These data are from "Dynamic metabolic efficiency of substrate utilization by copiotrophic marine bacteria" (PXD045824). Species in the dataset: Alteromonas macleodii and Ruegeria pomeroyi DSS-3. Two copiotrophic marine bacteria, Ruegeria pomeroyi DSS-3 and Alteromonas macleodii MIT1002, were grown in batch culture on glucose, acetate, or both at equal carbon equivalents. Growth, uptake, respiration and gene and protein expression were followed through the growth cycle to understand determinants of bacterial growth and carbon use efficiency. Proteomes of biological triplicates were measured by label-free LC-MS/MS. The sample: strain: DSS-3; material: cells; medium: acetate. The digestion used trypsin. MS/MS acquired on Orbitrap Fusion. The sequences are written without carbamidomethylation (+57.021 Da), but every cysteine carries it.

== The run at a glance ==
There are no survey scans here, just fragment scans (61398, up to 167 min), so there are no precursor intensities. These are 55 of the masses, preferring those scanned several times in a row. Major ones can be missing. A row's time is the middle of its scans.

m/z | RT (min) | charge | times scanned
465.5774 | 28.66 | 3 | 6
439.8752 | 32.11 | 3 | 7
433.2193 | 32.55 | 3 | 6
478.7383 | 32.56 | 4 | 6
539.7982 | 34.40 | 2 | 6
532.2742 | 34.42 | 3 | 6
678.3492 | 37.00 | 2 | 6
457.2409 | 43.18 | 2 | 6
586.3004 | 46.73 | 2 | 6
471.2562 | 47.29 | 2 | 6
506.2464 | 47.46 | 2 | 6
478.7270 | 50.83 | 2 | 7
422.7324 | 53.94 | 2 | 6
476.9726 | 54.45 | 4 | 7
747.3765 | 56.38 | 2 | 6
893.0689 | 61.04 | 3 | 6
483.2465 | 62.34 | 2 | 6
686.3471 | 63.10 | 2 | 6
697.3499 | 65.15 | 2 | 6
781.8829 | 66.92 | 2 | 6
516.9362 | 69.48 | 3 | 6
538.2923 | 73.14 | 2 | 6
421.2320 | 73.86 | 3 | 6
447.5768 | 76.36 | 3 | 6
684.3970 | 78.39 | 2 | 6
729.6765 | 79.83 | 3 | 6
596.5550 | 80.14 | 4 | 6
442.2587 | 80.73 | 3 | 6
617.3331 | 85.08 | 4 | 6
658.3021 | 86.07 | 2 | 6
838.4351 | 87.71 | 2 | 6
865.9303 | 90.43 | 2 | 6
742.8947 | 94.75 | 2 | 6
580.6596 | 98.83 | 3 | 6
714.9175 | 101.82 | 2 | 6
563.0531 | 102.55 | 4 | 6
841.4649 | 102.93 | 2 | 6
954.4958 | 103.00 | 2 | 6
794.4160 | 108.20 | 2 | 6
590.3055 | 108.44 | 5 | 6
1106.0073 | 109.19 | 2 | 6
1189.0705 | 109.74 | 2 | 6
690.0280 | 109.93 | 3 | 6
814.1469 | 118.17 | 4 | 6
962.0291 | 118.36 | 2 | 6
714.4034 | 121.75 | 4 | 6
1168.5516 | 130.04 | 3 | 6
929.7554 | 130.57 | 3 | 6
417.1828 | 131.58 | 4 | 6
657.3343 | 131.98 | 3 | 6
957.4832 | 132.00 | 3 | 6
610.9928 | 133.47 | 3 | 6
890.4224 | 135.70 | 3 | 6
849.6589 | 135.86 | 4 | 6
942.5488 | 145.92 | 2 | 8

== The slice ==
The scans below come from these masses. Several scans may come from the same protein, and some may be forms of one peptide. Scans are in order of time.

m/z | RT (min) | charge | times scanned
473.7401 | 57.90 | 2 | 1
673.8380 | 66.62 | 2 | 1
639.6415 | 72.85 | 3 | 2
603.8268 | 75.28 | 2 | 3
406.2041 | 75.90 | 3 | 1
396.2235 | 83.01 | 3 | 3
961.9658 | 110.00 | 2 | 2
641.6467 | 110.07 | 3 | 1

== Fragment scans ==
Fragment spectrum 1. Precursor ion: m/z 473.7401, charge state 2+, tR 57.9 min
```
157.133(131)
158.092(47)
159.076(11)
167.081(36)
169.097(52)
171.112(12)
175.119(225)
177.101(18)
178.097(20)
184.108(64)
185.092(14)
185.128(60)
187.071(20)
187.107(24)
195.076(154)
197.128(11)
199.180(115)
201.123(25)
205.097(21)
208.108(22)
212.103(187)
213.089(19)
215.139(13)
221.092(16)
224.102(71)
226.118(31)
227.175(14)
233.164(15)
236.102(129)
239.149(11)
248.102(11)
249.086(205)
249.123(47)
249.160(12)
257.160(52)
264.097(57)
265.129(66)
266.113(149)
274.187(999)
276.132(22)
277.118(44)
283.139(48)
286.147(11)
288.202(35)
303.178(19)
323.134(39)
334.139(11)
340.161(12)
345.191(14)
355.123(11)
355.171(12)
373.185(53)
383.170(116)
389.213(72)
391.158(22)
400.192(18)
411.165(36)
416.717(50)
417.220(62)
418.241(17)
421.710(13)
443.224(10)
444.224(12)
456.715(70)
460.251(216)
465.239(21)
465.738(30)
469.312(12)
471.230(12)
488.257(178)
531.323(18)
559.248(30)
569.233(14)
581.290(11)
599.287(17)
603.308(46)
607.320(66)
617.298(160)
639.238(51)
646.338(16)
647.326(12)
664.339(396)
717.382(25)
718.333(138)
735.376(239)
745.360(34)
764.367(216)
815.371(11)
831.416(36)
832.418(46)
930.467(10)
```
Marked peaks:
y2	274.187
y6	664.339
y7	735.376
y1	175.119
y4	460.251
b2	212.103
b2-NH3	195.076
b3-NH3	266.113
y3	389.213
b3-H2O	265.129
y5	607.320
a2	184.108
internal-PAGF	373.185
internal-PA	169.097
y2-NH3	257.160
y8++	416.717
b3	283.139
y1-NH3	158.092
b4-NH3	323.134
internal-PAG	226.118
internal-PAGFAD	559.248
internal-AGF	276.132
internal-GFAD	391.158
internal-GF	205.097
internal-AD	187.071
internal-GF-CO	177.101
internal-PAGFA	444.224
b4	340.161
internal-AD-CO	159.076
internal-FAD	334.139
y4-NH3	443.224
Interpretation: NPAGFADVR
Chance of being right: 99%
Protein: Uncharacterized protein (SPO3324, Q5LN88)

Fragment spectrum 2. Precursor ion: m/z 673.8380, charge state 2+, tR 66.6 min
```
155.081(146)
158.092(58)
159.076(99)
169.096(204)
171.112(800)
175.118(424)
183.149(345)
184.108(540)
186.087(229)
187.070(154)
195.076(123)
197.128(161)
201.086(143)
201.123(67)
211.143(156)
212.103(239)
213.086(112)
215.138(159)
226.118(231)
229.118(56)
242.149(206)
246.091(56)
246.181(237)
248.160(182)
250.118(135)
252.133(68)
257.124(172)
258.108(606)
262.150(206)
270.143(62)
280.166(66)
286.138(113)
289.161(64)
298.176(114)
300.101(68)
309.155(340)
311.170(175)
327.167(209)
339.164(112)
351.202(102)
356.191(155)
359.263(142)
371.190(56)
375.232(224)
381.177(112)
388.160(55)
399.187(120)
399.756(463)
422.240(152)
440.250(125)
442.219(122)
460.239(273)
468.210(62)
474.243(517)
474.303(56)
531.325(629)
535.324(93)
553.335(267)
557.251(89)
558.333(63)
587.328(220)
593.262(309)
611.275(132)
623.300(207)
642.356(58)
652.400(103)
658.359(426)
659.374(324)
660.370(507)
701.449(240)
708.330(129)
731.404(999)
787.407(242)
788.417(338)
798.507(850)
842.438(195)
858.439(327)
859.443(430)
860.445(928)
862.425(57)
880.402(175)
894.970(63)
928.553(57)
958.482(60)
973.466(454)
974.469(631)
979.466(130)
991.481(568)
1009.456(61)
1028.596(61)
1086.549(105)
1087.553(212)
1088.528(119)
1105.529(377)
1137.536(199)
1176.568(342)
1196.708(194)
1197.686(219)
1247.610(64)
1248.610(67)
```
Marked peaks:
y7	731.404
y8	860.445
b2	171.112
y9-NH3	974.469
y5	531.325
internal-AEG	258.108
y9	991.481
y6	660.370
y9-H2O	973.466
y1	175.118
y10	1105.529
y11	1176.568
y3	375.232
y2	262.150
b3	242.149
y8-H2O	842.438
internal-AAN	257.124
b4	356.191
internal-EGV	286.138
b4-NH3	339.164
y12 iso1	1248.610
y12	1247.610
y1-NH3	158.092
y6-H2O	642.356
y4	474.303
Interpretation: VAANMEAEGVISR
Chance of being right: 99%
Protein: Uncharacterized protein (SPO3324, Q5LN88)

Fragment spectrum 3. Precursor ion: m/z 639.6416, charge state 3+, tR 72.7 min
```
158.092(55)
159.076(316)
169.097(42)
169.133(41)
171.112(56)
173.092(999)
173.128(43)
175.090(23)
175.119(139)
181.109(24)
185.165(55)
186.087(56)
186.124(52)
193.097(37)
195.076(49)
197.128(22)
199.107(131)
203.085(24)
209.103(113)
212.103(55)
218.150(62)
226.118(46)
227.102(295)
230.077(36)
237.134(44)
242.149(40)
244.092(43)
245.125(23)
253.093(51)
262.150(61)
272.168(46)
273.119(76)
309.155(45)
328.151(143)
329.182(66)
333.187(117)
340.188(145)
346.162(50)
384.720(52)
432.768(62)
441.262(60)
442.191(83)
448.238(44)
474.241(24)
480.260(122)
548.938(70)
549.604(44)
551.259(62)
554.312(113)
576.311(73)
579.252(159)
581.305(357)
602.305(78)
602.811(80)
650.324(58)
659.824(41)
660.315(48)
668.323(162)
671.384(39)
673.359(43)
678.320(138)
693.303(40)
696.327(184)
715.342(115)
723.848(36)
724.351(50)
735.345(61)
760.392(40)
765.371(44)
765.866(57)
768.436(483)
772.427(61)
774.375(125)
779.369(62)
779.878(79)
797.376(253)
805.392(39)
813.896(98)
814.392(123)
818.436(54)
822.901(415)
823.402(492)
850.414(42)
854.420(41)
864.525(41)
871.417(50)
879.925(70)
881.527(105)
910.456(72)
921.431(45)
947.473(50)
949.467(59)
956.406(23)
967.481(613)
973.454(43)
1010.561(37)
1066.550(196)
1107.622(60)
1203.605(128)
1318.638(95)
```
Marked peaks:
y9	967.481
y15++ iso1	823.402
y15++	822.901
y5	581.305
b2	159.076
y7	797.376
y10	1066.550
y6	696.327
internal-PTQDH	579.252
y1	175.119
y6-H2O	678.320
internal-PT	199.107
y11	1203.605
y14++	774.375
y15-NH3++	814.392
y4	480.260
y3	333.187
y13-NH3++	715.342
y15-H2O++	813.896
y12	1318.638
internal-PTQD	442.191
y11++ iso1	602.811
y11++	602.305
b3	273.119
y8	910.456
y16++	879.925
y15+++	548.938
y7-H2O	779.369
y2	262.150
y9-H2O	949.467
y14-NH3++	765.866
internal-AN	186.087
internal-GL	171.112
internal-NP	212.103
y1-NH3	158.092
internal-DH	253.093
y16-NH3++	871.417
y13++ iso1	724.351
y14-H2O++	765.371
internal-HV	237.134
internal-QD	244.092
y12++	659.824
y13++	723.848
a3	245.125
Interpretation: SANPTQDHVGLTDTFASR
Chance of being right: 99%
Protein: Uncharacterized protein (SPO3324, Q5LN88)
Probably co-isolated: HAHPVKPESIAGCTYCHPQVASVGYTEAK/5 at m/z 639.71, with b2 209.103, y2 218.150, b3 346.162, y4 448.238, y6 668.323, y8 854.420

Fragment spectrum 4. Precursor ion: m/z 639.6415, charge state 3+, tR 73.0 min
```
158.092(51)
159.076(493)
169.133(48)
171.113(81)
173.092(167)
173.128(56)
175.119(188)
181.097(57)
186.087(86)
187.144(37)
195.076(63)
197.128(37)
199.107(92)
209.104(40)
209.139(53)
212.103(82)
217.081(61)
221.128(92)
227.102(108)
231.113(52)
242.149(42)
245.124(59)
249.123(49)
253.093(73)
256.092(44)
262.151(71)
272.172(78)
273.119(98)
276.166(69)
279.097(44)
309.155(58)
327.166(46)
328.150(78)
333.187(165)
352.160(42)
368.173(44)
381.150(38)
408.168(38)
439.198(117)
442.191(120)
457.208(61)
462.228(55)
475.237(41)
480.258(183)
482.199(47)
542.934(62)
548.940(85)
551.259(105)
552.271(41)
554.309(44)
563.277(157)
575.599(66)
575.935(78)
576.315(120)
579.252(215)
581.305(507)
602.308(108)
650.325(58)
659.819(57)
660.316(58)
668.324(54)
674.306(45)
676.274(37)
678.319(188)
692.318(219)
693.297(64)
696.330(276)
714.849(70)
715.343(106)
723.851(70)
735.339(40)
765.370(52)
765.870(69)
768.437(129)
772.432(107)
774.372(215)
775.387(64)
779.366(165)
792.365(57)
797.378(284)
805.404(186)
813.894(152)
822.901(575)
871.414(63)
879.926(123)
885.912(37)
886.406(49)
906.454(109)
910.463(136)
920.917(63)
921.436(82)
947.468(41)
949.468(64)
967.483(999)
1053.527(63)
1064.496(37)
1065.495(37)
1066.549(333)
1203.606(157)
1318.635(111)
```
Same precursor as scan 3 and at about the same time. Shared peaks include scan 3's y11++, y12, y12++, y13++, y14++, y15++, y15+++ and y16++.
Marked peaks:
y9	967.483
y15++	822.901
y5	581.305
b2	159.076
y10	1066.549
y7	797.378
y6	696.330
internal-PTQDH	579.252
y14++	774.372
y1	175.119
y6-H2O	678.319
y4	480.258
y3	333.187
y7-H2O	779.366
y11	1203.606
y15-H2O++	813.894
y8	910.463
y16++	879.926
internal-PTQD	442.191
y12	1318.635
y11++	602.308
y13-NH3++	715.343
b3	273.119
internal-TF-CO	221.128
internal-PT	199.107
internal-AN	186.087
y15+++	548.940
internal-NP	212.103
internal-GL	171.113
internal-DH	253.093
y2	262.151
y13-H2O++	714.849
y13++	723.851
y14-H2O++ iso1	765.870
y9-H2O	949.468
y16-NH3++	871.414
internal-TD	217.081
a3	245.124
y12++ iso1	660.316
internal-PTQ-H2O	309.155
y12++	659.819
internal-PT-H2O	181.097
y14-H2O++	765.370
internal-TF-H2O	231.113
y1-NH3	158.092
internal-TF	249.123
internal-TQDH	482.199
internal-PTQ	327.166
b3-NH3	256.092
b4-H2O	352.160
y9-H2O++	475.237
internal-QDH	381.150
Interpretation: SANPTQDHVGLTDTFASR
Chance of being right: 99%
Protein: Uncharacterized protein (SPO3324, Q5LN88)
Probably co-isolated: EPFTLETGETR/2 at m/z 640.31, with b2 227.102, y2 276.166, y4 462.228, y5 563.277, y6 692.318, y7 805.404, y8 906.454

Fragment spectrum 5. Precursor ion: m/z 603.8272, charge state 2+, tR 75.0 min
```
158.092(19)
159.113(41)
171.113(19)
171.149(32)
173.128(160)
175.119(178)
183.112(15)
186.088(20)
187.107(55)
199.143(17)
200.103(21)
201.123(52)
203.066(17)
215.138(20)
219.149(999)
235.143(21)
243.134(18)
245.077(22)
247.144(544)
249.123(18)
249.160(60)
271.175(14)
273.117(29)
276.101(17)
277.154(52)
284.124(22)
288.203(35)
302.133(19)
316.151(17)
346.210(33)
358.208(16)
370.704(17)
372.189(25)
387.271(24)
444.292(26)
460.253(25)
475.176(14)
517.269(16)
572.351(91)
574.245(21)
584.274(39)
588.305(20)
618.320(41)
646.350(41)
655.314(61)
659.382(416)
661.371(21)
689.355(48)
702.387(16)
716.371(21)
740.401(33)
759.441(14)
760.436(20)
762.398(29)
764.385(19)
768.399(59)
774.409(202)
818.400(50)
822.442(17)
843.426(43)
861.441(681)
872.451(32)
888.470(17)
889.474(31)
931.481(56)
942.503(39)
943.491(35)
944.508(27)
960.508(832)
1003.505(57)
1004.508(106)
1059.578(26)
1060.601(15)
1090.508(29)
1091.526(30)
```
Marked peaks:
a2	219.149
y9	960.508
y8	861.441
b2	247.144
y6	659.382
y7	774.409
y1	175.119
y5	572.351
internal-VS	187.107
y8-H2O	843.426
internal-VS-CO	159.113
y9-H2O	942.503
y2	288.203
y9-NH3	943.491
b3	346.210
internal-VV-CO	171.149
internal-SGQ	273.117
y10	1059.578
internal-SGQV	372.189
y3	387.271
internal-VSD-H2O	284.124
internal-GQ	186.088
y1-NH3	158.092
internal-VSD	302.133
internal-VV	199.143
internal-SD	203.066
y2-NH3	271.175
Interpretation: FVVSDSGQVLR
Chance of being right: 99%
Protein: Uncharacterized protein (SPO3324, Q5LN88)

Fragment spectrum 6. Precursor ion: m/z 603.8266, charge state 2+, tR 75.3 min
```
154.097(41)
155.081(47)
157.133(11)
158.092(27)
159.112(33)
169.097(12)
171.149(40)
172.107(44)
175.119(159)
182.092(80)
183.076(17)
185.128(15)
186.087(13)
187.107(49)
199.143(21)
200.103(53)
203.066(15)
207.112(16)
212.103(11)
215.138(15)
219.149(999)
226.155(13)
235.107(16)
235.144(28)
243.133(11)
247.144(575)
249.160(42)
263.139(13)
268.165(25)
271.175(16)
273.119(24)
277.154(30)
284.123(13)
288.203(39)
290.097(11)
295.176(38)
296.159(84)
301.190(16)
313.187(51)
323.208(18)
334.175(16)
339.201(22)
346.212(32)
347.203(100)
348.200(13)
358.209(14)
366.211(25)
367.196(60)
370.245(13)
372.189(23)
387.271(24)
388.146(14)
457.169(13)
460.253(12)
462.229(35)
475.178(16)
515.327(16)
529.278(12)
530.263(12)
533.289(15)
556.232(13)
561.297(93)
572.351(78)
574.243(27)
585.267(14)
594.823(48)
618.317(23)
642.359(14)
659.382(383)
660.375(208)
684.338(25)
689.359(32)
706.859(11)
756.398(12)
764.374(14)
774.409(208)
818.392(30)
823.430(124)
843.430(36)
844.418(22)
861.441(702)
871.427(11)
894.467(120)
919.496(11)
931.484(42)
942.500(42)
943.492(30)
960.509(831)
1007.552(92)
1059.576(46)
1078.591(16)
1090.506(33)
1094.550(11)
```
The same precursor as scan 5 and at about the same time. The peaks in common include that scan's y2, y3, y5, y6, y7, y8, y9 and y10.
Marked peaks:
a2	219.149
y9	960.509
y8	861.441
b2	247.144
y6	659.382
y7	774.409
y1	175.119
y5	572.351
internal-VS	187.107
prec-H2O++	594.823
y10	1059.576
y9-H2O	942.500
internal-VV-CO	171.149
y2	288.203
y8-H2O	843.430
internal-VS-CO	159.112
b3	346.212
y1-NH3	158.092
y3	387.271
internal-SGQ	273.119
internal-SGQV	372.189
y8-NH3	844.418
internal-VV	199.143
y2-NH3	271.175
y4	515.327
internal-SD	203.066
internal-DSGQ	388.146
y6-NH3	642.359
internal-GQ	186.087
y3-NH3	370.245
internal-VS-H2O	169.097
y7-H2O	756.398
b5-H2O	530.263
internal-SDS	290.097
Interpretation: FVVSDSGQVLR
Chance of being right: 99%
Protein: Uncharacterized protein (SPO3324, Q5LN88)
Probably co-isolated: QALAYVVDTAR/2 at m/z 603.83, with b2 200.103, b3 313.187, y3 347.203, y4 462.229, y5 561.297, y7 823.430, y8 894.467, y9 1007.552, y10 1078.591

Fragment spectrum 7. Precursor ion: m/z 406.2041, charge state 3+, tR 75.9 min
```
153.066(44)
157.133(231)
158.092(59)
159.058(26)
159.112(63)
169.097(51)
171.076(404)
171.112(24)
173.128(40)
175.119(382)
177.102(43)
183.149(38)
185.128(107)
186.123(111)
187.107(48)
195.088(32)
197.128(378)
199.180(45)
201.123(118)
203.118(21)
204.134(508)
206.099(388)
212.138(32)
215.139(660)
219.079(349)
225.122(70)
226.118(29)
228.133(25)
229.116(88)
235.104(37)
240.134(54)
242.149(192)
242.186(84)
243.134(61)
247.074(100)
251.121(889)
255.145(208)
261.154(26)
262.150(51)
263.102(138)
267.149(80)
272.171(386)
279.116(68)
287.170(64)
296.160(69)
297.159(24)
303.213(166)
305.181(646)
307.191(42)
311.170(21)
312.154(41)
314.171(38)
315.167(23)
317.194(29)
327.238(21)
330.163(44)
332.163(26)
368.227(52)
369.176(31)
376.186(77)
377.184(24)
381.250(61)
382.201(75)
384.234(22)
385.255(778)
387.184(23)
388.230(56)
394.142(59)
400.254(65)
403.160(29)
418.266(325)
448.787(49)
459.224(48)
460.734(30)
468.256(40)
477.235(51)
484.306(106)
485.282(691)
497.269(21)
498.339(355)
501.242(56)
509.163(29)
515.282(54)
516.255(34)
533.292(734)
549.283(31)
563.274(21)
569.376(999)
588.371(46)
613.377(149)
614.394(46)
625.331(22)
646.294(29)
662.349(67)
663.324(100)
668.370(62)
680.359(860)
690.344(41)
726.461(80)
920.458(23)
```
Marked peaks:
y1	175.119
y2	303.213
y5	663.324
a2	267.149
y1-NH3	158.092
y4	549.283
y8++	460.734
y5-NH3	646.294
y5++	332.163
y8	920.458
Interpretation: FFGSLNMDKR via the M+2 peak
Chance of being right: 45%
Protein: Uncharacterized protein (SPO3324, Q5LN88), if the peptide is right

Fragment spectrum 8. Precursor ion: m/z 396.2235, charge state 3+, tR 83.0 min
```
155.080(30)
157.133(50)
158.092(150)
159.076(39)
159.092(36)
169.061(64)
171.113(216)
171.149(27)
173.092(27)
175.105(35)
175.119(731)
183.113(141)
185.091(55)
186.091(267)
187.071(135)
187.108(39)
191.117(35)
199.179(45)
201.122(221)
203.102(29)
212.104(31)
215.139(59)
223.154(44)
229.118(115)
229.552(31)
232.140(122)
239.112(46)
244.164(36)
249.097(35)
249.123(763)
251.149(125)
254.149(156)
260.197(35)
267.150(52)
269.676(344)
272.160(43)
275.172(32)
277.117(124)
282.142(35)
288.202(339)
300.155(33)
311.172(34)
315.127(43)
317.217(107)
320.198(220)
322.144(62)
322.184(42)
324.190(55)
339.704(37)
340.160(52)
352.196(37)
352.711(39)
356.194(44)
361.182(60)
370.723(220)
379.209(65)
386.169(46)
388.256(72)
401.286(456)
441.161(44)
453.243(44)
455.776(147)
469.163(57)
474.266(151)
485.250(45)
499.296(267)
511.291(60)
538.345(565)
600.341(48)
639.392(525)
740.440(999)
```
Marked peaks:
y6	740.440
a2	249.123
y1	175.119
y4	538.345
y5	639.392
y3	401.286
y4++	269.676
y2	288.202
y5++	320.198
y6++	370.723
internal-GI	171.113
internal-GIT-H2O	254.149
y1-NH3	158.092
y8++	455.776
internal-EG	187.071
internal-HL	251.149
b2	277.117
internal-EG-H2O	169.061
y9-H2O++	511.291
internal-IT	215.139
internal-TT-H2O	185.091
internal-TTH	340.160
internal-TH	239.112
internal-ITTH	453.243
internal-HL-CO	223.154
internal-GIT	272.160
internal-EG-CO	159.076
internal-THL	352.196
internal-EGI-H2O	282.142
internal-EGI	300.155
internal-TT	203.102
Interpretation: FEGITTHLLR
Chance of being right: 99%
Protein: Uncharacterized protein (SPO3324, Q5LN88)

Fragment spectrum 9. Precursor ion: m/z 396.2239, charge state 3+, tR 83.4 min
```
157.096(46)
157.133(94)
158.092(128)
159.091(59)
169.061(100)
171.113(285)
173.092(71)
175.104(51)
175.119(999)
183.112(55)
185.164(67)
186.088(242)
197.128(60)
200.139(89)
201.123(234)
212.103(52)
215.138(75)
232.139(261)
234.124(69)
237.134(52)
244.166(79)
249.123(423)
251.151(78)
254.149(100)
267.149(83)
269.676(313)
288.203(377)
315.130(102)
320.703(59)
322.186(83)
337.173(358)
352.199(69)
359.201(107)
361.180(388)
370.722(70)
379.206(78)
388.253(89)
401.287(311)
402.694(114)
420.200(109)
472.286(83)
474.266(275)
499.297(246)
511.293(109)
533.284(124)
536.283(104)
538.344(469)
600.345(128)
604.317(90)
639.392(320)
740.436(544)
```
Same precursor as scan 8 and at about the same time. Recurring here: that scan's y1, y2, y3, y4, y4++, y5, y6 and y6++.
Marked peaks:
y1	175.119
y6	740.436
y4	538.344
a2	249.123
y2	288.203
y5	639.392
y4++	269.676
y3	401.287
internal-GI	171.113
y1-NH3	158.092
y9-H2O++	511.293
internal-HL	251.151
internal-IT	215.138
y6++	370.722
internal-THL	352.199
internal-IT-H2O	197.128
Interpretation: FEGITTHLLR
Chance of being right: 99%
Protein: Uncharacterized protein (SPO3324, Q5LN88)

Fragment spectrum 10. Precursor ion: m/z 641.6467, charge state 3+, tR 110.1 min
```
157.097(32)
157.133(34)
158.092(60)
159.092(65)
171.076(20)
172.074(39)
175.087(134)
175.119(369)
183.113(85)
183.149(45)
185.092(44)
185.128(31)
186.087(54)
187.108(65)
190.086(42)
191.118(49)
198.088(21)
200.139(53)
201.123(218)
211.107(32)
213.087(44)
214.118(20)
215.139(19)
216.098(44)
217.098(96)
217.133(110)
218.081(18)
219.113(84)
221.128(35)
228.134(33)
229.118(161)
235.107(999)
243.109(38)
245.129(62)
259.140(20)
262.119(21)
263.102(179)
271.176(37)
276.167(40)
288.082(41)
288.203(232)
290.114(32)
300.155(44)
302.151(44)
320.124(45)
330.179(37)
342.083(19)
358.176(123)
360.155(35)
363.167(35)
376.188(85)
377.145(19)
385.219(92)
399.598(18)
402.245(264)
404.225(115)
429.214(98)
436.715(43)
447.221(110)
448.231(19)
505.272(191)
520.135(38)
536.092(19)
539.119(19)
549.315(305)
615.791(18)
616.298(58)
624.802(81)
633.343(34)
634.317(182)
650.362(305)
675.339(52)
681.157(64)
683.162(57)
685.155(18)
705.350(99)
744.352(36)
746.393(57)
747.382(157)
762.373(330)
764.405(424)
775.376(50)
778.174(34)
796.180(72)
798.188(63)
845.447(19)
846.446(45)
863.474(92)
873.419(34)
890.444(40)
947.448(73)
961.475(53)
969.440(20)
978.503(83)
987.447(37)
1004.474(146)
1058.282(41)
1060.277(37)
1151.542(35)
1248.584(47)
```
Marked peaks:
y1	175.119
y8	762.373
a2	201.123
y5	505.272
y6	634.317
b2	229.118
y11	1004.474
b3-H2O	358.176
y4	404.225
b4	447.221
y7	705.350
b4-H2O	429.214
b3	376.188
y13++	624.802
y10	947.448
y1-NH3	158.092
b6	675.339
internal-ALD	300.155
internal-PFG	302.151
y9-H2O++	436.715
y2	276.167
internal-GGQ	243.109
y11-NH3	987.447
y3-NH3	330.179
y12	1151.542
internal-DPF	360.155
b2-H2O	211.107
internal-FGG	262.119
y2-NH3	259.140
y13-H2O++	615.791
Interpretation: EVFALDPFGGQGAETGATR
Chance of being right: 99%
Protein: Uncharacterized protein (SPO3324, Q5LN88)

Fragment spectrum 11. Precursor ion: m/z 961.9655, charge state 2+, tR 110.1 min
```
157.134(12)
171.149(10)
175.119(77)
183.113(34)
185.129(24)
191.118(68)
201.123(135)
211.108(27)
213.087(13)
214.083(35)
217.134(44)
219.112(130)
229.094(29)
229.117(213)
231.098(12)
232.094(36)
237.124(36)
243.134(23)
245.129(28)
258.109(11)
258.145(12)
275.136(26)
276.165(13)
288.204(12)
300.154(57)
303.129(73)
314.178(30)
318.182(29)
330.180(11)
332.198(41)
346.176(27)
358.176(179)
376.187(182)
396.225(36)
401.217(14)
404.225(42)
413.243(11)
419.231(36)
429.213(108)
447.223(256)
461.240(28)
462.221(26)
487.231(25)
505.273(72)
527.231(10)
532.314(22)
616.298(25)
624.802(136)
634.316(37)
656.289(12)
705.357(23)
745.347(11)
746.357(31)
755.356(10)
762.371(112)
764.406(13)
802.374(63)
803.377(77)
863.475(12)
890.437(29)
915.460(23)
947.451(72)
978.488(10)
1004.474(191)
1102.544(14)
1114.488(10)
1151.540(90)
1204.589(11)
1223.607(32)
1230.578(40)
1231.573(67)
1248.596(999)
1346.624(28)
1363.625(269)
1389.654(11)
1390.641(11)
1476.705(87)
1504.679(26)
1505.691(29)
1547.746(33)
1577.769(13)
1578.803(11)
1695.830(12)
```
The same neutral mass as scan 10, in a different charge state and at about the same time. Recurring here: scan 10's y5, y6, y7, y8, y10, y11, y12 and y13++.
Marked peaks:
y13	1248.596
y14	1363.625
b4	447.223
b2	229.117
y11	1004.474
b3	376.187
b3-H2O	358.176
y13++	624.802
a2	201.123
internal-FA	219.112
y8	762.371
b4-H2O	429.213
y12	1151.540
y15	1476.705
y1	175.119
y5	505.273
y10	947.451
internal-FA-CO	191.118
y13-NH3	1231.573
internal-ALD	300.154
internal-PF-CO	217.134
y4	404.225
internal-FAL	332.198
y13-H2O	1230.578
y6	634.316
a4	419.231
y16	1547.746
internal-VFA	318.182
y9	890.437
internal-PF	245.129
b2-H2O	211.108
internal-PFGGQ	487.231
y6-H2O	616.298
internal-AL	185.129
y7	705.357
y2	276.165
internal-DP	213.087
internal-ET	231.098
internal-AL-CO	157.134
y3-NH3	330.180
internal-GAE	258.109
y8-NH3	745.347
Interpretation: EVFALDPFGGQGAETGATR
Chance of being right: 99%
Protein: Uncharacterized protein (SPO3324, Q5LN88)

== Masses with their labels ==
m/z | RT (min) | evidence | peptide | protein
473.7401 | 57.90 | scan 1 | NPAGFADVR | Uncharacterized protein (Q5LN88)
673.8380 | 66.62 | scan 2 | VAANMEAEGVISR | Uncharacterized protein (Q5LN88)
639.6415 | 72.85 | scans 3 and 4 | SANPTQDHVGLTDTFASR | Uncharacterized protein (Q5LN88)
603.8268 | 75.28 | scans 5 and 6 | FVVSDSGQVLR | Uncharacterized protein (Q5LN88)
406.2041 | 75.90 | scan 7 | FFGSLNMDKR via the M+2 peak (only a guess) | Uncharacterized protein (Q5LN88), if the peptide is right
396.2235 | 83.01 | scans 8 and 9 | FEGITTHLLR | Uncharacterized protein (Q5LN88)
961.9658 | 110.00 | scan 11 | EVFALDPFGGQGAETGATR | Uncharacterized protein (Q5LN88)
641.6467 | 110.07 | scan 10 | EVFALDPFGGQGAETGATR | Uncharacterized protein (Q5LN88)

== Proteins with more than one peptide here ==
- Scans 1, 2, 3, 4, 5, 6, 8, 9, 10 and 11: 6 peptides of Uncharacterized protein (SPO3324, Q5LN88). These scans cover residues 2-19, 25-47, 315-333, 352-360 and 362-372 of its 373 residues. Scan 7 may belong here too.